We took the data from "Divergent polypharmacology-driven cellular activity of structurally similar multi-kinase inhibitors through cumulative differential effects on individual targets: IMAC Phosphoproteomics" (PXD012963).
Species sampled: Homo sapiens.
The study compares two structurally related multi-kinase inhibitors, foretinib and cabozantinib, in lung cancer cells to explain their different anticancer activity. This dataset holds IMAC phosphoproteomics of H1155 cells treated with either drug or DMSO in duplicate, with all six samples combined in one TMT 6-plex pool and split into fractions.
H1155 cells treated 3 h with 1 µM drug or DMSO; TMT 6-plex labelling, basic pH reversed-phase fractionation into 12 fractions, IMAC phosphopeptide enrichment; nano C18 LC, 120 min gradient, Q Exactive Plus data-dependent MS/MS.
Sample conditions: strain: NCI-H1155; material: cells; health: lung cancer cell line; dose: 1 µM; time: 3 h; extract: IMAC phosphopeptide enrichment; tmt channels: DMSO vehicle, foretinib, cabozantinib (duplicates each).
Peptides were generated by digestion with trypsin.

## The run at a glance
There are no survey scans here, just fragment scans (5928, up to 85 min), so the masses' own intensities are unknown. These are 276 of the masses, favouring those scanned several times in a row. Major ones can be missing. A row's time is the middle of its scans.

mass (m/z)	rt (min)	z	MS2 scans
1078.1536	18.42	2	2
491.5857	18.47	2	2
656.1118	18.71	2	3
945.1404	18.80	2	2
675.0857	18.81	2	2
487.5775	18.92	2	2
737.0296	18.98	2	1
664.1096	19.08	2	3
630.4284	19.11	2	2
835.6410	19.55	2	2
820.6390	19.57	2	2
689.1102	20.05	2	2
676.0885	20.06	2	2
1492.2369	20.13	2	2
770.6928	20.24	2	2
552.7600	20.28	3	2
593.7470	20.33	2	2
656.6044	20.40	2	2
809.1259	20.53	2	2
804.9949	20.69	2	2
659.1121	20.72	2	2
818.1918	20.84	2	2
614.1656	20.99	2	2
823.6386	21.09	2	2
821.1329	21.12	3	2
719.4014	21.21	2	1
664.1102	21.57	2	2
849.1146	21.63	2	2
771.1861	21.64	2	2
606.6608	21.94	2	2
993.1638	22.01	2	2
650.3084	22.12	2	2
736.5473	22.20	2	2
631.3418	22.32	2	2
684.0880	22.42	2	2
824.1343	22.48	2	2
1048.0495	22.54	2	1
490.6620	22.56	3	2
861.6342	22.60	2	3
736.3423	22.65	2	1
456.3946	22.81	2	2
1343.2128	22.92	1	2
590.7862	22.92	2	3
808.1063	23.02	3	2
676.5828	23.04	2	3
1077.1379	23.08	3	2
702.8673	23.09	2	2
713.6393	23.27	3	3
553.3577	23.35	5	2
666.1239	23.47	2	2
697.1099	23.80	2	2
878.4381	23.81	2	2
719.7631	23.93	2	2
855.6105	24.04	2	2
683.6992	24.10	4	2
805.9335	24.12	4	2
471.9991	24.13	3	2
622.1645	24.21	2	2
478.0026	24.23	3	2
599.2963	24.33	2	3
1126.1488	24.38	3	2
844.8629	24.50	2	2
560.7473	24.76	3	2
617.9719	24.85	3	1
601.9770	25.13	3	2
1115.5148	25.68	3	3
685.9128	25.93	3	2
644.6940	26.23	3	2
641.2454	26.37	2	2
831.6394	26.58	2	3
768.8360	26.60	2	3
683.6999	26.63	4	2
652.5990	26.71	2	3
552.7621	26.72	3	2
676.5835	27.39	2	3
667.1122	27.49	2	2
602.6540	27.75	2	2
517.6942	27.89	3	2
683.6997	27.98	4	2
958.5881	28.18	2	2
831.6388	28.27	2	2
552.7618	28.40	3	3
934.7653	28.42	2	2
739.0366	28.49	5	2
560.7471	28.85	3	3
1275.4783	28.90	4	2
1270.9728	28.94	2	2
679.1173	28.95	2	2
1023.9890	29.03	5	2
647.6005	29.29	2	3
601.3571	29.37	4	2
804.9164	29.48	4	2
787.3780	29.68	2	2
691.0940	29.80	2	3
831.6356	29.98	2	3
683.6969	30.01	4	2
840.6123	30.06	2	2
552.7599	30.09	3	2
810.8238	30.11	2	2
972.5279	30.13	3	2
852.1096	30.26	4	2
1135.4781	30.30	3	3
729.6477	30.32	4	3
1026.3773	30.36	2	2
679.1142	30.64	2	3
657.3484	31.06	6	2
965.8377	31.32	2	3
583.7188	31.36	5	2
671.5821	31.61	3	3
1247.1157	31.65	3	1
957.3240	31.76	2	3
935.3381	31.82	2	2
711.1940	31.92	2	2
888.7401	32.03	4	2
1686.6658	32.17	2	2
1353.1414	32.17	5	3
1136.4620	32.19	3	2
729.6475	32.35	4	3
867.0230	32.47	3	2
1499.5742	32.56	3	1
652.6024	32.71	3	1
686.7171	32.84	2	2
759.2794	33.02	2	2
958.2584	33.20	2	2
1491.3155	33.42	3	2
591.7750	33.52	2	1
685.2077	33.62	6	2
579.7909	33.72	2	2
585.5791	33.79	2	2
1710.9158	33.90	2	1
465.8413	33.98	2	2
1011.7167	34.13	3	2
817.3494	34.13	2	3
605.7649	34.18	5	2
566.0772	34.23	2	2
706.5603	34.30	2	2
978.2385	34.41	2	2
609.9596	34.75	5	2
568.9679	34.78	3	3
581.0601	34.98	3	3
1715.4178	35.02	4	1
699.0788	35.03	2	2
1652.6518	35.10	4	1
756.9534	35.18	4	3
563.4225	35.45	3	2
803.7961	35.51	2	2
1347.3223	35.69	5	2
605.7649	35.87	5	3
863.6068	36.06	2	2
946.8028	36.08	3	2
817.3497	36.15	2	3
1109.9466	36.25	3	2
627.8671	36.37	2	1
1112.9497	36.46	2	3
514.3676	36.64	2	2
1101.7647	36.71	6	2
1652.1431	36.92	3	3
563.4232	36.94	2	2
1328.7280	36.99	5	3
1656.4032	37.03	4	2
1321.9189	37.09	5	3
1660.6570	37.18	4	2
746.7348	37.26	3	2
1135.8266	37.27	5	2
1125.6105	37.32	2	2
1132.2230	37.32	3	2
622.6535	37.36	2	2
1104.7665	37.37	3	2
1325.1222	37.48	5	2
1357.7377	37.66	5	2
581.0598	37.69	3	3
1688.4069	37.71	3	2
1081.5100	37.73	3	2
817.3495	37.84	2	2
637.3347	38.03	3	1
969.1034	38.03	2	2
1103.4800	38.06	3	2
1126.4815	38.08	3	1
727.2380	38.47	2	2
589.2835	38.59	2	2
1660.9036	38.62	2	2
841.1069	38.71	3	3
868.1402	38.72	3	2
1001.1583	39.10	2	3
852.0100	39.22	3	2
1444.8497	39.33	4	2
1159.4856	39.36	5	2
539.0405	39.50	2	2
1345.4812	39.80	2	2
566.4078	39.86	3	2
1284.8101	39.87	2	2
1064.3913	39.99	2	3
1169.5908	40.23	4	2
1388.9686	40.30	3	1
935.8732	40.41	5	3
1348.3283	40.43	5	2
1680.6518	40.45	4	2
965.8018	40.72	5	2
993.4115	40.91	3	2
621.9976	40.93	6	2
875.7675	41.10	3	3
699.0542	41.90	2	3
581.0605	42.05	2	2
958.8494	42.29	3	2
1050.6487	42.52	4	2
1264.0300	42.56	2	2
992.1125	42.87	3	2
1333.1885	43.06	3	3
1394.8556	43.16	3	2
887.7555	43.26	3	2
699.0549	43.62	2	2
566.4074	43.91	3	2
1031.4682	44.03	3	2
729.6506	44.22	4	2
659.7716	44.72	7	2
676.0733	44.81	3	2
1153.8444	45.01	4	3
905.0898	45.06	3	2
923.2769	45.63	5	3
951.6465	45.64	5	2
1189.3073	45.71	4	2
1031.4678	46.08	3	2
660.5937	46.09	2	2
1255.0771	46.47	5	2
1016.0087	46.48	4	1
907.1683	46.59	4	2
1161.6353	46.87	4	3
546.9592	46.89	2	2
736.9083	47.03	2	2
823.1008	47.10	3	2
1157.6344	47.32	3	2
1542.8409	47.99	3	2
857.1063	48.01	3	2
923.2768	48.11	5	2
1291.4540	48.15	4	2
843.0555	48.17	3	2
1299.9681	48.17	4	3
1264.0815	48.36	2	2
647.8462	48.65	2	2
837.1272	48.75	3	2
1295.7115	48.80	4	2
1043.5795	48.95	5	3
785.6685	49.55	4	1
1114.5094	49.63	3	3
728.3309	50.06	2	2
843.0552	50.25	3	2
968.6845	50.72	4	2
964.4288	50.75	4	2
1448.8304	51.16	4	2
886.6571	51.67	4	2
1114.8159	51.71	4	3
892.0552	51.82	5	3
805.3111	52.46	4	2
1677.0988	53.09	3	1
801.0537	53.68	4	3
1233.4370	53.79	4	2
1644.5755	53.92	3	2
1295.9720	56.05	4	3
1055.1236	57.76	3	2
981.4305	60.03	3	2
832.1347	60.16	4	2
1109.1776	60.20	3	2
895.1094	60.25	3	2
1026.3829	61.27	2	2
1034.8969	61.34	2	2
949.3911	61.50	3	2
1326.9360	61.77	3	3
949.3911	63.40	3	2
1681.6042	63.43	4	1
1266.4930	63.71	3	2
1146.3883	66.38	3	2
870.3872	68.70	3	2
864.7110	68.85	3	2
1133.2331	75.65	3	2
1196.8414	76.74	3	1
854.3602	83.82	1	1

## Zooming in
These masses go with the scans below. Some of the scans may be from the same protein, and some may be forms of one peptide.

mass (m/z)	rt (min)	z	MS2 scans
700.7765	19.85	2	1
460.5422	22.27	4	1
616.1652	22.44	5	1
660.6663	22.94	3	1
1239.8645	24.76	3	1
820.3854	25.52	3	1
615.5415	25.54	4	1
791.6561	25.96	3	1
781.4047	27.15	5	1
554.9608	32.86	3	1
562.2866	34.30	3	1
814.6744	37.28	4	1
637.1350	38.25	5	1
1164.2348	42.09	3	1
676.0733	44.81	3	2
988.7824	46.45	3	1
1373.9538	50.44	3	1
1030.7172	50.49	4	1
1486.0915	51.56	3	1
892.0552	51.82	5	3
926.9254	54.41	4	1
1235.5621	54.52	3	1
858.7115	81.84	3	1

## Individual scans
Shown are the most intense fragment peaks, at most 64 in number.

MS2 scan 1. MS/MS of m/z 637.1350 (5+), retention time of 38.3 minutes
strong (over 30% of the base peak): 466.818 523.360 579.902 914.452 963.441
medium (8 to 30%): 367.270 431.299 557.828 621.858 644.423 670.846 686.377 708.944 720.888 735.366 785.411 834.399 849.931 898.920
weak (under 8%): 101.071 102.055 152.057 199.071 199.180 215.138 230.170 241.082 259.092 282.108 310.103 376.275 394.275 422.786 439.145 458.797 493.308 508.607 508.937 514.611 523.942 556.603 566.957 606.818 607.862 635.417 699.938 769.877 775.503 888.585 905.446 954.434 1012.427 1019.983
Labelled peaks: 101.07 [immonium Q], 102.06 [immonium E], 230.17 [tag ion], 241.08 [int EE-H2O], 259.09 [int EE], 367.27 [y2^2], 376.28 [y1], 394.28 [b3^2], 422.79 [y3-NH3^2], 431.30 [y3^2], 458.80 [b4^2], 466.82 [y4^2], 493.31 [b5-H3PO4^2], 523.36 [y5^2], 557.83 [b6-H3PO4^2], 579.90 [y6^2], 606.82 [b6^2], 621.86 [b7-H3PO4^2], 635.42 [y7-H2O^2], 644.42 [y7^2], 670.85 [b7^2], 686.38 [b8-H3PO4^2], 699.94 [y8-H2O^2], 708.94 [y8^2], 735.37 [b8^2], 769.88 [b9-H3PO4^2], 834.40 [b10-H3PO4^2], 898.92 [b11-H3PO4^2], 963.44 [b12-H3PO4^2], 1012.43 [b12^2], 1019.98 [b13-H3PO4^2]
Proposed peptides:
  [TMT6plex]-SLK[TMT6plex]ES[Phospho]EQES[Phospho]EEEILAQK[TMT6plex]K[TMT6plex] (0.90)
  [TMT6plex]-S[Phospho]LK[TMT6plex]ESEQES[Phospho]EEEILAQK[TMT6plex]K[TMT6plex] (0.05)

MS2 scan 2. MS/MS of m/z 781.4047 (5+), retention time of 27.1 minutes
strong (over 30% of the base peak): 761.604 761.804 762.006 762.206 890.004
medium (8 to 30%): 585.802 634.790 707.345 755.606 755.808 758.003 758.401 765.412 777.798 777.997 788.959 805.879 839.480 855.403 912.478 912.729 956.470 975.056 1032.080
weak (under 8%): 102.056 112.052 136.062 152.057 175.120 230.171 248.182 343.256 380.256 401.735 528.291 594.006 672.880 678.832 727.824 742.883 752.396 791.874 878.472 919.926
Labelled peaks: 102.06 [immonium E], 175.12 [y1], 230.17 [tag ion], 343.26 [b1], 380.26 [y4^2], 401.74 [b5^2], 528.29 [b8-H3PO4^2], 585.80 [b9-H3PO4^2], 634.79 [b9^2], 678.83 [b11-H3PO4^2], 707.35 [b12-H3PO4^2], 727.82 [b11^2], 788.96 [y9^2], 839.48 [y10^2], 855.40 [b14^2], 878.47 [y20^3], 890.00 [y11^2], 919.93 [b15^2], 956.47 [b17-H3PO4^2], 975.06 [y13^2], 1032.08 [y14^2]
Proposed peptides:
  [TMT6plex]-LSSERPSS[Phospho]DGEGVVENGITTC[Carbamidomethyl]NGK[TMT6plex]EQVK[TMT6plex]R picked at isotope +2 (0.35)
  [TMT6plex]-LSSERPS[Phospho]SDGEGVVENGITTC[Carbamidomethyl]NGK[TMT6plex]EQVK[TMT6plex]R picked at isotope +2 (0.35)
  [TMT6plex]-LS[Phospho]SERPSSDGEGVVENGITTC[Carbamidomethyl]NGK[TMT6plex]EQVK[TMT6plex]R picked at isotope +2 (0.20)
  [TMT6plex]-LSS[Phospho]ERPSSDGEGVVENGITTC[Carbamidomethyl]NGK[TMT6plex]EQVK[TMT6plex]R picked at isotope +2 (0.10)

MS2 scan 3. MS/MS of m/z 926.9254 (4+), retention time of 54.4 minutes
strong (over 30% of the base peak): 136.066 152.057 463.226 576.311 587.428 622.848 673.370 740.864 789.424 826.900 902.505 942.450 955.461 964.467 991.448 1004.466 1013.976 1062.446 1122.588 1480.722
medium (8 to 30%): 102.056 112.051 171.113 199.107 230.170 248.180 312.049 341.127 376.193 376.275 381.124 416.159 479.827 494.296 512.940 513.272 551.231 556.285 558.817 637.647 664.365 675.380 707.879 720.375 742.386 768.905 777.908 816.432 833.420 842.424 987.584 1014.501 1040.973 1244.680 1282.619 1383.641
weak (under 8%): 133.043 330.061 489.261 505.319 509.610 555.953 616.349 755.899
Labelled peaks: 102.06 [immonium E], 133.04 [immonium C(cam)], 171.11 [int PT-CO], 199.11 [int PT], 230.17 [tag ion], 376.19 [y3], 381.12 [int C[Carbamidomethyl]GY], 416.16 [int PTC[Carbamidomethyl]G], 463.23 [y4], 494.30 [b5^2], 558.82 [b6^2], 576.31 [y5], 587.43 [b1], 622.85 [b7^2], 664.37 [b8-H2O^2], 673.37 [b8^2], 675.38 [y6], 707.88 [b9-H3PO4^2], 740.86 [y13^2], 789.42 [y7], 826.90 [b11-H3PO4^2], 902.51 [y8], 987.58 [b5], 1062.45 [b14^2], 1122.59 [y10], 1244.68 [b7], 1282.62 [y11], 1480.72 [y13]
Proposed peptides:
  [TMT6plex]-K[TMT6plex]PSTDEQTS[Phospho]S[Phospho]AEEDVPTC[Carbamidomethyl]GYLNVLSNSR picked at isotope +2 (0.70)
  [TMT6plex]-K[TMT6plex]PSTDEQT[Phospho]SS[Phospho]AEEDVPTC[Carbamidomethyl]GYLNVLSNSR picked at isotope +2 (0.20)

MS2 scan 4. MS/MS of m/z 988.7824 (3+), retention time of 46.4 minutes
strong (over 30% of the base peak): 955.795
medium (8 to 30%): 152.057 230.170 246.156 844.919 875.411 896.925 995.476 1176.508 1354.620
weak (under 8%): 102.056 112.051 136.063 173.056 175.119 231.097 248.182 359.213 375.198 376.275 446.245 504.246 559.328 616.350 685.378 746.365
Labelled peaks: 102.06 [immonium E], 175.12 [y1], 230.17 [tag ion], 246.16 [y2], 359.21 [b1], 375.20 [y3], 446.25 [b2], 504.25 [y4], 559.33 [b3], 616.35 [b4], 685.38 [b5-H3PO4], 746.37 [y6], 844.92 [b12-H3PO4^2], 875.41 [y7], 896.93 [y13^2], 995.48 [b14-H3PO4^2], 1176.51 [y9]
Proposed peptides:
  [TMT6plex]-ESLGS[Phospho]EEESGK[TMT6plex]DWDELEEEAR picked at isotope +2 (0.90)
  [TMT6plex]-ESLGSEEES[Phospho]GK[TMT6plex]DWDELEEEAR picked at isotope +2 (0.10)

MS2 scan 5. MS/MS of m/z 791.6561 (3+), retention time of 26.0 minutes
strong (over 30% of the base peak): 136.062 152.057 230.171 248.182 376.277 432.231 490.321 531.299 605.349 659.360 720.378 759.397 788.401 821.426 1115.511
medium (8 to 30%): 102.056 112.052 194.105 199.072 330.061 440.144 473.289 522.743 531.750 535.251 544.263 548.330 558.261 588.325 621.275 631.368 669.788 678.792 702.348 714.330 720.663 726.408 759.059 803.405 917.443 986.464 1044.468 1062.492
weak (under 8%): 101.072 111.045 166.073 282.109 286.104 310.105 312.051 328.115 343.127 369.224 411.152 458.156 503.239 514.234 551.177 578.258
Labelled peaks: 101.07 [immonium Q], 102.06 [immonium E], 230.17 [tag ion], 376.28 [y1], 432.23 [b2], 490.32 [y2], 503.24 [y7-H3PO4^2], 531.30 [b3], 531.75 [y8-H3PO4^2], 588.33 [y3-NH3], 605.35 [y3], 631.37 [a4], 659.36 [b4], 720.38 [y4], 788.40 [b5], 803.41 [y5-H2O], 821.43 [y5], 917.44 [b6], 986.46 [b7-H3PO4], 1062.49 [y8-H3PO4], 1115.51 [b8-H3PO4]
Proposed peptides:
  [TMT6plex]-SDVQEES[Phospho]EGS[Phospho]DTDDNK[TMT6plex] (0.98)

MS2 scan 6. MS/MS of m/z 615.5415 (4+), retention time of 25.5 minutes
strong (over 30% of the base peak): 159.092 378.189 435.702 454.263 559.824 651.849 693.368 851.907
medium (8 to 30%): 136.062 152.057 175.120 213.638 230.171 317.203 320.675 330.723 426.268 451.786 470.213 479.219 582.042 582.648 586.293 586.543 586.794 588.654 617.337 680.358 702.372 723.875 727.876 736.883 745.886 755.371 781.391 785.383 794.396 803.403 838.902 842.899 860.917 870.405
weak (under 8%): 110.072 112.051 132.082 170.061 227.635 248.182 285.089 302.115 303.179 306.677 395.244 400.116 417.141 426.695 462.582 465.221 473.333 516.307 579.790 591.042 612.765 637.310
Labelled peaks: 110.07 [immonium H], 159.09 [immonium W], 175.12 [y1], 227.64 [b2^2], 230.17 [tag ion], 302.12 [int WD], 303.18 [y3], 317.20 [b1], 320.68 [b3^2], 330.72 [y4^2], 378.19 [b4^2], 395.24 [y5^2], 417.14 [int WDD], 426.27 [a2], 426.70 [b5-H2O^2], 435.70 [b5^2], 451.79 [y6^2], 454.26 [b2], 470.21 [b6-H2O^2], 479.22 [b6^2], 516.31 [y7^2], 559.82 [y8^2], 617.34 [y9^2], 651.85 [y10-H3PO4^2], 702.37 [y11-H3PO4^2], 745.89 [y12-H3PO4^2], 755.37 [b4], 803.40 [y13-H3PO4^2], 860.92 [y14-H3PO4^2], 870.41 [b5]
Proposed peptides:
  [TMT6plex]-SHWDDSTS[Phospho]DSELEK[TMT6plex]GAR picked at isotope +1 (0.85)
  [TMT6plex]-SHWDDST[Phospho]SDSELEK[TMT6plex]GAR picked at isotope +1 (0.05)

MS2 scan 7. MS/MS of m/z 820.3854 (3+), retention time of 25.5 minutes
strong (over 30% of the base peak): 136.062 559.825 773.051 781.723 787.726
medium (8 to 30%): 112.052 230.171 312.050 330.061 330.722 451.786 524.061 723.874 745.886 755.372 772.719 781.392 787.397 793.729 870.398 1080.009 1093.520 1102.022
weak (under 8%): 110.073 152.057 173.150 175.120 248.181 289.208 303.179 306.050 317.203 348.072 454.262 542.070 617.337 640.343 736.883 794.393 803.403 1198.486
Labelled peaks: 110.07 [immonium H], 175.12 [y1], 230.17 [tag ion], 289.21 [a1], 303.18 [y3], 317.20 [b1], 330.72 [y4^2], 451.79 [y6^2], 454.26 [b2], 559.83 [y8^2], 617.34 [y9^2], 640.34 [b3], 745.89 [y12-H3PO4^2], 755.37 [b4], 787.40 [prec-H3PO4^3], 787.73 [prec-H3PO4^3+i], 803.40 [y13-H3PO4^2], 870.40 [b5], 1093.52 [b16-H3PO4^2]
Proposed peptides:
  [TMT6plex]-SHWDDSTS[Phospho]DSELEK[TMT6plex]GAR picked at isotope +1 (0.45)
  [TMT6plex]-SHWDDS[Phospho]TSDSELEK[TMT6plex]GAR picked at isotope +1 (0.35)
  [TMT6plex]-SHWDDST[Phospho]SDSELEK[TMT6plex]GAR picked at isotope +1 (0.10)

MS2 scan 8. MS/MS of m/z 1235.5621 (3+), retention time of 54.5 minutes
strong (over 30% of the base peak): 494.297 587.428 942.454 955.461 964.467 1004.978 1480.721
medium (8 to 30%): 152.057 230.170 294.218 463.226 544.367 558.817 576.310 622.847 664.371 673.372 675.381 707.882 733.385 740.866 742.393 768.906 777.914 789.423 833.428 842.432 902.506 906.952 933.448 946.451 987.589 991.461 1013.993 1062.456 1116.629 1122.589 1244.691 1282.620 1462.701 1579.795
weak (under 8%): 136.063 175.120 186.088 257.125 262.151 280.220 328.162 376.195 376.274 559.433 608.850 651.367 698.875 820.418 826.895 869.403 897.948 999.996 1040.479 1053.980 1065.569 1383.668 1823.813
Labelled peaks: 175.12 [y1], 230.17 [tag ion], 262.15 [y2], 294.22 [b1^2], 376.20 [y3], 463.23 [y4], 494.30 [b5^2], 558.82 [b6^2], 559.43 [a1], 576.31 [y5], 587.43 [b1], 622.85 [b7^2], 664.37 [b8-H2O^2], 673.37 [b8^2], 675.38 [y6], 707.88 [b9-H3PO4^2], 740.87 [y13^2], 789.42 [y7], 826.90 [b11-H3PO4^2], 902.51 [y8], 987.59 [b5], 1065.57 [y9], 1116.63 [b6], 1122.59 [y10], 1244.69 [b7], 1282.62 [y11], 1383.67 [y12], 1462.70 [y13-H2O], 1480.72 [y13], 1579.80 [y14]
Proposed peptides:
  [TMT6plex]-K[TMT6plex]PSTDEQTS[Phospho]S[Phospho]AEEDVPTC[Carbamidomethyl]GYLNVLSNSR picked at isotope +2 (0.85)
  [TMT6plex]-K[TMT6plex]PSTDEQT[Phospho]SS[Phospho]AEEDVPTC[Carbamidomethyl]GYLNVLSNSR picked at isotope +2 (0.10)

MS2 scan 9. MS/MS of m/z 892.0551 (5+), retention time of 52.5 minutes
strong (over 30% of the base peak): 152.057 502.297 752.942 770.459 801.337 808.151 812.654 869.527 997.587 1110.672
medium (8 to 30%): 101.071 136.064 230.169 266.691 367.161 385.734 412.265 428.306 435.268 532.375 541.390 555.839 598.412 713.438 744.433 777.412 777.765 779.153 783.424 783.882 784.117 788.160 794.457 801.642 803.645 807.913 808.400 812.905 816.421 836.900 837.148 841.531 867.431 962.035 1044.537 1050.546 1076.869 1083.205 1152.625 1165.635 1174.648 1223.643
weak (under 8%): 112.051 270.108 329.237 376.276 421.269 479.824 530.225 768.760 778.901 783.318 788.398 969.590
Labelled peaks: 101.07 [immonium Q], 230.17 [tag ion], 266.69 [y2^2], 270.11 [int PGD], 329.24 [b1], 367.16 [int PPGD], 376.28 [y1], 428.31 [b2], 502.30 [y11^3], 530.23 [int PPGDY], 532.38 [y2], 541.39 [b3], 598.41 [b4], 713.44 [b5], 744.43 [y11-NH3^2], 752.94 [y11^2], 770.46 [b6], 794.46 [y12-H3PO4^2], 841.53 [a7], 869.53 [b7], 962.04 [y15-H3PO4^2], 969.59 [a8], 997.59 [b8], 1110.67 [b9], 1174.65 [y20-H3PO4^2], 1223.64 [y20^2]
Proposed peptides:
  [TMT6plex]-VVLGDGVQLPPGDYSTT[Phospho]PGGTLFSTT[Phospho]PGGTRIIYDRK[TMT6plex] picked at isotope +2 (0.50)
  [TMT6plex]-VVLGDGVQLPPGDYS[Phospho]TTPGGTLFSTT[Phospho]PGGTRIIYDRK[TMT6plex] picked at isotope +2 (0.15)
  [TMT6plex]-VVLGDGVQLPPGDY[Phospho]STTPGGTLFSTT[Phospho]PGGTRIIYDRK[TMT6plex] picked at isotope +2 (0.05)

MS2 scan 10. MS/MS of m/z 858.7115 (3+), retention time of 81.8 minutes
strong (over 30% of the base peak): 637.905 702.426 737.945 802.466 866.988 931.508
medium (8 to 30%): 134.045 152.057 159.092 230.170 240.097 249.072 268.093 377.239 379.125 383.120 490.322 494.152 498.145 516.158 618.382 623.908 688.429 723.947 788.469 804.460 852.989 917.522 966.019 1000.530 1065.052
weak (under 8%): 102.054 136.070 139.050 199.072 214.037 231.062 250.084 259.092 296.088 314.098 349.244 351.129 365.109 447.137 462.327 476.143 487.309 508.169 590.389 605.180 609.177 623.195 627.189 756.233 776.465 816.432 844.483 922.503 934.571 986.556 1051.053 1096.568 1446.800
Labelled peaks: 102.05 [immonium E], 134.05 [y1], 159.09 [immonium W], 230.17 [tag ion], 231.06 [y2-H2O], 249.07 [y2], 259.09 [int EE], 349.24 [a1], 377.24 [b1], 447.14 [y4-H3PO4], 462.33 [a2], 487.31 [int K[TMT6plex]E], 490.32 [b2], 590.39 [a3], 618.38 [b3], 637.91 [b6^2], 702.43 [b7^2], 737.95 [b8^2], 776.47 [a4], 802.47 [b9^2], 804.46 [b4], 866.99 [b10^2], 922.50 [b11-H2O^2], 931.51 [b11^2], 966.02 [b12-H3PO4^2]
Proposed peptides:
  [TMT6plex]-FIQWLK[TMT6plex]EAEEES[Phospho]S[Phospho]EDD picked at isotope +1 (0.99)

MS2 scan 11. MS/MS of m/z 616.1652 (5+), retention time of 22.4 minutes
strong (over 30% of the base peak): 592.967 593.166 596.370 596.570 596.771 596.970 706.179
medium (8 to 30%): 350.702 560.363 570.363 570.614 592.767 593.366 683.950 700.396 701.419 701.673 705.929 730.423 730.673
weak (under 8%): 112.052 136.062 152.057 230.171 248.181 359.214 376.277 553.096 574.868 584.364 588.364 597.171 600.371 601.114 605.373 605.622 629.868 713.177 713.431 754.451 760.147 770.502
Labelled peaks: 230.17 [tag ion], 350.70 [b4^2], 376.28 [y1], 560.36 [y3], 596.37 [prec-H3PO4^5], 596.57 [prec-H3PO4^5+i], 596.77 [prec-H3PO4^5+2i], 596.97 [prec-H3PO4^5+3i], 683.95 [y9^2], 700.40 [b4], 770.50 [y5]
Proposed peptides:
  [TMT6plex]-QRADSRES[Phospho]LK[TMT6plex]PAAK[TMT6plex]PLPSK[TMT6plex] picked at isotope +1 (0.40)
  [TMT6plex]-QRADS[Phospho]RESLK[TMT6plex]PAAK[TMT6plex]PLPSK[TMT6plex] picked at isotope +1 (0.35)

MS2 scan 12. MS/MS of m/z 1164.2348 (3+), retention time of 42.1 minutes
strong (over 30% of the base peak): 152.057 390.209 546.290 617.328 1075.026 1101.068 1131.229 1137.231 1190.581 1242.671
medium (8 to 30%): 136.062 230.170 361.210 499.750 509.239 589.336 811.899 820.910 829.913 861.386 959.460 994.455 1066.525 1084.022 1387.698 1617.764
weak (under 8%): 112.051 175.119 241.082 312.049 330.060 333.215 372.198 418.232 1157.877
Labelled peaks: 175.12 [y1], 230.17 [tag ion], 333.22 [a1], 361.21 [b1], 372.20 [y3-H2O], 390.21 [y3], 418.23 [b2], 509.24 [int PPAQD], 546.29 [b3], 589.34 [a4], 617.33 [b4], 820.91 [y15-H3PO4^2], 861.39 [y15-NH3^2], 994.46 [y9], 1075.03 [y20-H3PO4^2], 1101.07 [b19-H3PO4^2], 1190.58 [y11], 1242.67 [b10], 1387.70 [y26-H3PO4^2]
Proposed peptides:
  [TMT6plex]-MGQAPSQSLLPPAQDQPRS[Phospho]PVPSAFSDQSR picked at isotope +2 (0.90)

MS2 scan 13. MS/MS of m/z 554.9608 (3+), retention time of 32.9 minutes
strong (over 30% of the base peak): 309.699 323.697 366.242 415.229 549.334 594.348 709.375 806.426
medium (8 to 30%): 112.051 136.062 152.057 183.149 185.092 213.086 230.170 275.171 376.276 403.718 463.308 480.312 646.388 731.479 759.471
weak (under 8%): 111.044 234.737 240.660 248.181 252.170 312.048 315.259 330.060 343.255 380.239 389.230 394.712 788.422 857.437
Labelled peaks: 185.09 [int PD-CO], 213.09 [int PD], 230.17 [tag ion], 240.66 [b2^2], 275.17 [b3-H3PO4^2], 315.26 [a1], 323.70 [b4-H3PO4^2], 343.26 [b1], 376.28 [y1], 380.24 [b5-H3PO4^2], 394.71 [y5-H2O^2], 403.72 [y5^2], 463.31 [y2], 480.31 [b2], 549.33 [b3-H3PO4], 594.35 [y3], 646.39 [b4-H3PO4], 709.38 [y4], 759.47 [b5-H3PO4], 788.42 [y5-H2O], 806.43 [y5]
Proposed peptides:
  [TMT6plex]-IHS[Phospho]PIPDMSK[TMT6plex] (0.99)

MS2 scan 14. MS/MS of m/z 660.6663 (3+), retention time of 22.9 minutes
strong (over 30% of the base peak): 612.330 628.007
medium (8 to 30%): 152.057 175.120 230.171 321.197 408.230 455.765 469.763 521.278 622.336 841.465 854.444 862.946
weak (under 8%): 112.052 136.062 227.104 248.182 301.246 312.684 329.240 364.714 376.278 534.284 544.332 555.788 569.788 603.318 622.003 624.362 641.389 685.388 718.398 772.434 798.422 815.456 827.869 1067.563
Labelled peaks: 175.12 [y1], 227.10 [int PE], 230.17 [tag ion], 301.25 [a1], 312.68 [y6-NH3^2], 321.20 [y6^2], 329.24 [b1], 364.71 [y7^2], 408.23 [y8^2], 521.28 [y10^2], 544.33 [b3], 555.79 [y11-H3PO4^2], 612.33 [y12-H3PO4^2], 624.36 [y6-NH3], 628.01 [prec-H3PO4^3], 641.39 [y6], 798.42 [y8-NH3], 815.46 [y8], 841.47 [b6-H3PO4], 854.44 [b15-H3PO4^2], 1067.56 [b8-H3PO4]
Proposed peptides:
  [TMT6plex]-VTNDIS[Phospho]PESSPGVGRR (0.99)

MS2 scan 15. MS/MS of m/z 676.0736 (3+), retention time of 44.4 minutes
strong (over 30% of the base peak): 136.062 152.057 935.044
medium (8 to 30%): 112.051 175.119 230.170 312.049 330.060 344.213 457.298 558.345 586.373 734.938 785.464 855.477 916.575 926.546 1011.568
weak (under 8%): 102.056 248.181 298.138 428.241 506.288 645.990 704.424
Labelled peaks: 102.06 [immonium E], 175.12 [y1], 230.17 [tag ion], 298.14 [int PAE], 344.21 [b1], 457.30 [b2], 558.35 [b3], 586.37 [y9^2], 704.42 [y4], 734.94 [y12^2], 785.46 [y13^2], 855.48 [b6], 916.58 [y6], 926.55 [b14^2], 1011.57 [b8]
Proposed peptides:
  [TMT6plex]-NITPAEVGVLVGK[TMT6plex]DR (0.99)

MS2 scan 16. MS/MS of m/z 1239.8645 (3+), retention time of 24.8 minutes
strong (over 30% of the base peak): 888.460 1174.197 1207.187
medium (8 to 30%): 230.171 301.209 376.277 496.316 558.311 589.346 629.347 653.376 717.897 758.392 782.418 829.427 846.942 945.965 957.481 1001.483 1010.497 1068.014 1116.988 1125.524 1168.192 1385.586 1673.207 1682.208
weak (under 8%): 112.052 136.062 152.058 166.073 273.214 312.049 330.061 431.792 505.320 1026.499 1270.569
Labelled peaks: 230.17 [tag ion], 273.21 [a1], 301.21 [b1], 376.28 [y1], 431.79 [y3^2], 496.32 [y4^2], 505.32 [y2], 558.31 [b3], 589.35 [y6^2], 629.35 [b4], 653.38 [y7^2], 717.90 [y8^2], 758.39 [b5], 782.42 [y9^2], 829.43 [b6], 846.94 [y10^2], 888.46 [y11-H3PO4^2], 945.97 [y12-H3PO4^2], 957.48 [b7], 1010.50 [y13-H3PO4^2], 1026.50 [b8-H3PO4], 1068.01 [y14-H3PO4^2], 1116.99 [y14^2], 1125.52 [y15-H3PO4^2], 1270.57 [b10-H3PO4]
Proposed peptides:
  [TMT6plex]-AQEAEAQS[Phospho]EDDDEDT[Phospho]EEEQGEEK[TMT6plex]EK[TMT6plex] picked at isotope +2 (0.90)

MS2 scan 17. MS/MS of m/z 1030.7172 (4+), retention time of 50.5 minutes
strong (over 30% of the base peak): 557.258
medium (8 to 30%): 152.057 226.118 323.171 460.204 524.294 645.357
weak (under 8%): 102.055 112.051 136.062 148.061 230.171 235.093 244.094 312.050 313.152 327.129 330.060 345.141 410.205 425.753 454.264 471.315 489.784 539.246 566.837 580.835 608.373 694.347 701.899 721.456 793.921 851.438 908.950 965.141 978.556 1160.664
Labelled peaks: 102.06 [immonium E], 148.06 [y1], 226.12 [int QP], 230.17 [tag ion], 235.09 [y2], 244.09 [int NE], 313.15 [int PQS], 323.17 [int QPP], 345.14 [y3-H2O], 410.21 [int PPQS], 425.75 [b5^2], 454.26 [b6^2], 460.20 [y4], 471.32 [b2], 489.78 [b7^2], 524.29 [b8-H3PO4^2], 539.25 [y5-H2O], 557.26 [y5], 580.84 [b9-H3PO4^2], 608.37 [b3], 645.36 [b10-H3PO4^2], 694.35 [b10^2], 701.90 [b11-H3PO4^2], 721.46 [b4], 978.56 [b7], 1160.66 [b9-H3PO4]
Proposed peptides:
  [TMT6plex]-QLHLEGAS[Phospho]LELSDDDTESK[TMT6plex]TS[Phospho]DVNETQPPQSE picked at isotope +2 (0.25)
  [TMT6plex]-QLHLEGAS[Phospho]LELSDDDTES[Phospho]K[TMT6plex]TSDVNETQPPQSE picked at isotope +2 (0.20)
  [TMT6plex]-QLHLEGAS[Phospho]LELS[Phospho]DDDTESK[TMT6plex]TSDVNETQPPQSE picked at isotope +2 (0.20)
  [TMT6plex]-QLHLEGAS[Phospho]LELSDDDT[Phospho]ESK[TMT6plex]TSDVNETQPPQSE picked at isotope +2 (0.10)

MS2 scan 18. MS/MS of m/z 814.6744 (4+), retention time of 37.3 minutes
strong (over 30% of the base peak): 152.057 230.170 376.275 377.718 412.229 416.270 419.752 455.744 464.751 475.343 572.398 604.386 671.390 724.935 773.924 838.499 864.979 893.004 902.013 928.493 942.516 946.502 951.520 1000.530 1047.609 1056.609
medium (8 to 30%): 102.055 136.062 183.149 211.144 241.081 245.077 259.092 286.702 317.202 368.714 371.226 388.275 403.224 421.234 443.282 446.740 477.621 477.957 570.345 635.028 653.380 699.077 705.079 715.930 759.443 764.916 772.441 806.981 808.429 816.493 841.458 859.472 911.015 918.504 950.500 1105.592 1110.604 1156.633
Labelled peaks: 102.06 [immonium E], 183.15 [int PL-CO], 211.14 [int PL], 230.17 [tag ion], 317.20 [b1], 371.23 [y4^2], 376.28 [y1], 388.28 [a2], 416.27 [b2], 419.75 [y5^2], 475.34 [y2], 570.35 [b4], 604.39 [y3], 653.38 [b5-H2O], 671.39 [b5], 724.94 [y9-H3PO4^2], 764.92 [y9-H2O^2], 772.44 [b6], 773.92 [y9^2], 808.43 [y10-H3PO4^2], 838.50 [y5], 841.46 [b7-H2O], 859.47 [b7], 864.98 [y11-H3PO4^2], 918.50 [a8], 928.49 [b8-H2O], 946.50 [b8], 1000.53 [y14-H3PO4^2], 1105.59 [y16-H3PO4^2], 1156.63 [b10]
Proposed peptides:
  [TMT6plex]-SVPGTTSSPLVGDIS[Phospho]PK[TMT6plex]SS[Phospho]PHEVK[TMT6plex] picked at isotope +2 (0.75)
  [TMT6plex]-SVPGTTSSPLVGDIS[Phospho]PK[TMT6plex]S[Phospho]SPHEVK[TMT6plex] picked at isotope +2 (0.20)

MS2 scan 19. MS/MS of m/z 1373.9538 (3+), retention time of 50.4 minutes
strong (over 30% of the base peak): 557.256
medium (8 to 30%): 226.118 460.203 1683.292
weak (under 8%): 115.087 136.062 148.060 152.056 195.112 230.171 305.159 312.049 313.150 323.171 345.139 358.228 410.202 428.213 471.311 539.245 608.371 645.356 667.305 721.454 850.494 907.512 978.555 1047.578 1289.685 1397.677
Labelled peaks: 148.06 [y1], 195.11 [int PP], 226.12 [int QP], 230.17 [tag ion], 313.15 [int PQS], 323.17 [int QPP], 345.14 [y3-H2O], 358.23 [b1], 410.20 [int PPQS], 460.20 [y4], 471.31 [b2], 539.25 [y5-H2O], 557.26 [y5], 608.37 [b3], 645.36 [b10-H3PO4^2], 667.31 [y6-H2O], 721.45 [b4], 850.49 [b5], 907.51 [b6], 978.56 [b7], 1047.58 [b8-H3PO4]
Proposed peptides:
  [TMT6plex]-QLHLEGAS[Phospho]LELSDDDTESK[TMT6plex]TS[Phospho]DVNETQPPQSE picked at isotope +2 (0.25)
  [TMT6plex]-QLHLEGAS[Phospho]LELSDDDTES[Phospho]K[TMT6plex]TSDVNETQPPQSE picked at isotope +2 (0.20)
  [TMT6plex]-QLHLEGAS[Phospho]LELS[Phospho]DDDTESK[TMT6plex]TSDVNETQPPQSE picked at isotope +2 (0.20)
  [TMT6plex]-QLHLEGAS[Phospho]LELSDDDT[Phospho]ESK[TMT6plex]TSDVNETQPPQSE picked at isotope +2 (0.10)

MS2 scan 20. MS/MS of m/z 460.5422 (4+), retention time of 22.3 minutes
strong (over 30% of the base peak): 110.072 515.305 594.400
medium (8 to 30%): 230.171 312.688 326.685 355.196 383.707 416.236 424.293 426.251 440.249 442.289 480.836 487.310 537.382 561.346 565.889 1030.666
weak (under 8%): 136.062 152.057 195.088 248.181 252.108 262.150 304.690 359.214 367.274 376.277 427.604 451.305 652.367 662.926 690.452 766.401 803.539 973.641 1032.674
Labelled peaks: 110.07 [immonium H], 195.09 [int HG], 230.17 [tag ion], 252.11 [int HGG], 326.69 [b4^2], 355.20 [b5^2], 359.21 [b1], 367.27 [y2^2], 376.28 [y1], 383.71 [b6^2], 416.24 [b2], 424.29 [y3^2], 440.25 [b7^2], 442.29 [y8^3], 480.84 [y4^2], 487.31 [a3], 515.31 [b3], 537.38 [y5^2], 565.89 [y6^2], 594.40 [y7^2], 652.37 [b4], 662.93 [y8^2], 766.40 [b6]
Proposed peptides:
  [TMT6plex]-EGVHGGLINK[TMT6plex]K[TMT6plex] (0.99)

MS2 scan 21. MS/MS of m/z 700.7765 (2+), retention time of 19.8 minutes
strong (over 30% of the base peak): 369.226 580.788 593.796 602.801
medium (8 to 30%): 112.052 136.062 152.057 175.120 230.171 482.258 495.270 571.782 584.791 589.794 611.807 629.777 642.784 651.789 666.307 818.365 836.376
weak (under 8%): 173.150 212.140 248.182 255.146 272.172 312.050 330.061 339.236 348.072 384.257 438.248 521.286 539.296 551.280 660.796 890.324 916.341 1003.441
Labelled peaks: -
Proposed peptides: not identified

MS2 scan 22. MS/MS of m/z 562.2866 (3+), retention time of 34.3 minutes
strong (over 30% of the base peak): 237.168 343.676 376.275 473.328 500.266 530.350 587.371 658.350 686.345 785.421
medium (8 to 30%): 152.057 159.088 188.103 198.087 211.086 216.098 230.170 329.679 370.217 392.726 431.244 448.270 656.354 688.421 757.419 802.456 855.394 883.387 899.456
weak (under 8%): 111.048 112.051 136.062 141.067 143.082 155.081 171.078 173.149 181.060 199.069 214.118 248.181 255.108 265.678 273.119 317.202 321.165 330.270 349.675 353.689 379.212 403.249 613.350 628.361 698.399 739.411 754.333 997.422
Labelled peaks: 155.08 [int GP], 188.10 [int NT-CO], 198.09 [int NT-H2O], 214.12 [int VN], 216.10 [int NT], 230.17 [tag ion], 237.17 [y2^2], 255.11 [int NTG-H2O], 265.68 [y3^2], 273.12 [int NTG], 317.20 [b1], 376.28 [y1], 392.73 [y6-H2O^2], 403.25 [a2], 431.24 [b2], 473.33 [y2], 500.27 [b3-H3PO4], 530.35 [y3], 587.37 [y4], 686.35 [b4-H3PO4], 688.42 [y5], 785.42 [b5-H3PO4], 802.46 [y6], 855.39 [a5], 883.39 [b5], 899.46 [b6-H3PO4]
Proposed peptides:
  [TMT6plex]-SNS[Phospho]WVNTGGPK[TMT6plex] (0.99)

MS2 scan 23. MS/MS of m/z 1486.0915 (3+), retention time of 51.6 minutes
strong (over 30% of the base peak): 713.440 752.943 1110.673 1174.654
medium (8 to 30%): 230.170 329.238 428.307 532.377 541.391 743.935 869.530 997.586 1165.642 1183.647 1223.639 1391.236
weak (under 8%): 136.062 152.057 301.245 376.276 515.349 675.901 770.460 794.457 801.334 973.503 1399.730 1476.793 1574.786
Labelled peaks: 230.17 [tag ion], 301.25 [a1], 329.24 [b1], 376.28 [y1], 428.31 [b2], 515.35 [y2-NH3], 532.38 [y2], 541.39 [b3], 675.90 [y9^2], 713.44 [b5], 743.94 [y11-H2O^2], 752.94 [y11^2], 770.46 [b6], 794.46 [y12-H3PO4^2], 869.53 [b7], 997.59 [b8], 1110.67 [b9], 1174.65 [y20-H3PO4^2], 1223.64 [y20^2]
Proposed peptides:
  [TMT6plex]-VVLGDGVQLPPGDYSTT[Phospho]PGGTLFSTT[Phospho]PGGTRIIYDRK[TMT6plex] picked at isotope +2 (0.50)
  [TMT6plex]-VVLGDGVQLPPGDYS[Phospho]TTPGGTLFSTT[Phospho]PGGTRIIYDRK[TMT6plex] picked at isotope +2 (0.10)
  [TMT6plex]-VVLGDGVQLPPGDY[Phospho]STTPGGTLFSTT[Phospho]PGGTRIIYDRK[TMT6plex] picked at isotope +2 (0.05)
  [TMT6plex]-VVLGDGVQLPPGDYSTT[Phospho]PGGTLFS[Phospho]TTPGGTRIIYDRK[TMT6plex] picked at isotope +2 (0.05)

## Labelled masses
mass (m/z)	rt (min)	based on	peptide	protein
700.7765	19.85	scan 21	unknown	-
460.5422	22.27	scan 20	[TMT6plex]-EGVHGGLINK[TMT6plex]K[TMT6plex]	PFN1
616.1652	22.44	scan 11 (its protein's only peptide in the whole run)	[TMT6plex]-QRADSRES[Phospho]LK[TMT6plex]PAAK[TMT6plex]PLPSK[TMT6plex] picked at isotope +1 (only a guess)	MAP1B, if the peptide is right (rests on one peptide)
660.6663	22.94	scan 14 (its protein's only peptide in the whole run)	[TMT6plex]-VTNDIS[Phospho]PESSPGVGRR	PCM1 (rests on one peptide)
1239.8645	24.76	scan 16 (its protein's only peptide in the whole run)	[TMT6plex]-AQEAEAQS[Phospho]EDDDEDT[Phospho]EEEQGEEK[TMT6plex]EK[TMT6plex] picked at isotope +2	NOM1 (rests on one peptide)
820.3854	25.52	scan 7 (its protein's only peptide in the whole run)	[TMT6plex]-SHWDDSTS[Phospho]DSELEK[TMT6plex]GAR picked at isotope +1 (site uncertain)	MAP1A (rests on one peptide)
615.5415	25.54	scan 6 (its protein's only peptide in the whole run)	[TMT6plex]-SHWDDSTS[Phospho]DSELEK[TMT6plex]GAR picked at isotope +1 (site uncertain)	MAP1A (rests on one peptide)
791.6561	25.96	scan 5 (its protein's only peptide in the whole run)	[TMT6plex]-SDVQEES[Phospho]EGS[Phospho]DTDDNK[TMT6plex]	BAZ1B (rests on one peptide)
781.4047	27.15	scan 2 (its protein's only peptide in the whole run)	[TMT6plex]-LSSERPSS[Phospho]DGEGVVENGITTC[Carbamidomethyl]NGK[TMT6plex]EQVK[TMT6plex]R picked at isotope +2 (site uncertain)	AFAP1 (rests on one peptide)
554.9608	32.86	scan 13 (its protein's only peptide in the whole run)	[TMT6plex]-IHS[Phospho]PIPDMSK[TMT6plex]	ZCCHC8 (rests on one peptide)
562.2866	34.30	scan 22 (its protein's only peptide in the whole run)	[TMT6plex]-SNS[Phospho]WVNTGGPK[TMT6plex]	DOCK7 (rests on one peptide)
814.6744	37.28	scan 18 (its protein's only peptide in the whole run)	[TMT6plex]-SVPGTTSSPLVGDIS[Phospho]PK[TMT6plex]SS[Phospho]PHEVK[TMT6plex] picked at isotope +2 (site uncertain)	SCML2 (rests on one peptide)
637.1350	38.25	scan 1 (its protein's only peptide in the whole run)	[TMT6plex]-SLK[TMT6plex]ES[Phospho]EQES[Phospho]EEEILAQK[TMT6plex]K[TMT6plex] (site uncertain)	HIRIP3 (rests on one peptide)
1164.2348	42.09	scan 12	[TMT6plex]-MGQAPSQSLLPPAQDQPRS[Phospho]PVPSAFSDQSR picked at isotope +2	SRRM2
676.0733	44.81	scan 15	[TMT6plex]-NITPAEVGVLVGK[TMT6plex]DR	PFN1
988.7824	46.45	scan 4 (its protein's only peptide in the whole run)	[TMT6plex]-ESLGS[Phospho]EEESGK[TMT6plex]DWDELEEEAR picked at isotope +2 (site uncertain)	SUPT16H (rests on one peptide)
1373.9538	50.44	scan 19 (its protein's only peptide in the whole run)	[TMT6plex]-QLHLEGAS[Phospho]LELSDDDTESK[TMT6plex]TS[Phospho]DVNETQPPQSE picked at isotope +2 (only a guess)	MYH10, if the peptide is right (rests on one peptide)
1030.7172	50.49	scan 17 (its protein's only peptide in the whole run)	[TMT6plex]-QLHLEGAS[Phospho]LELSDDDTESK[TMT6plex]TS[Phospho]DVNETQPPQSE picked at isotope +2 (only a guess)	MYH10, if the peptide is right (rests on one peptide)
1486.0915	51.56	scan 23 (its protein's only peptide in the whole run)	[TMT6plex]-VVLGDGVQLPPGDYSTT[Phospho]PGGTLFSTT[Phospho]PGGTRIIYDRK[TMT6plex] picked at isotope +2 (uncertain)	EIF4EBP1, if the peptide is right (rests on one peptide)
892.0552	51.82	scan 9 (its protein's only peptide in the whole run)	[TMT6plex]-VVLGDGVQLPPGDYSTT[Phospho]PGGTLFSTT[Phospho]PGGTRIIYDRK[TMT6plex] picked at isotope +2 (uncertain)	EIF4EBP1, if the peptide is right (rests on one peptide)
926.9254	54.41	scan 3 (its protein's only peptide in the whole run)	[TMT6plex]-K[TMT6plex]PSTDEQTS[Phospho]S[Phospho]AEEDVPTC[Carbamidomethyl]GYLNVLSNSR picked at isotope +2 (site uncertain)	AFAP1 (rests on one peptide)
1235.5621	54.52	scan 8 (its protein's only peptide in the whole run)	[TMT6plex]-K[TMT6plex]PSTDEQTS[Phospho]S[Phospho]AEEDVPTC[Carbamidomethyl]GYLNVLSNSR picked at isotope +2 (site uncertain)	AFAP1 (rests on one peptide)
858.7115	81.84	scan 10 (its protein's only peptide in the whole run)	[TMT6plex]-FIQWLK[TMT6plex]EAEEES[Phospho]S[Phospho]EDD picked at isotope +1	EIF2B5 (rests on one peptide)

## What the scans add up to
- Scans 2, 3 and 8: 2 peptides of Actin filament-associated protein 1 (AFAP1, Q8N556). These scans cover residues 276-304 and 334-361 of its 730 residues.
- Scans 15 and 20: 2 peptides of Profilin-1 (PFN1, P07737). These scans cover residues 42-56 and 117-127 of its 140 residues.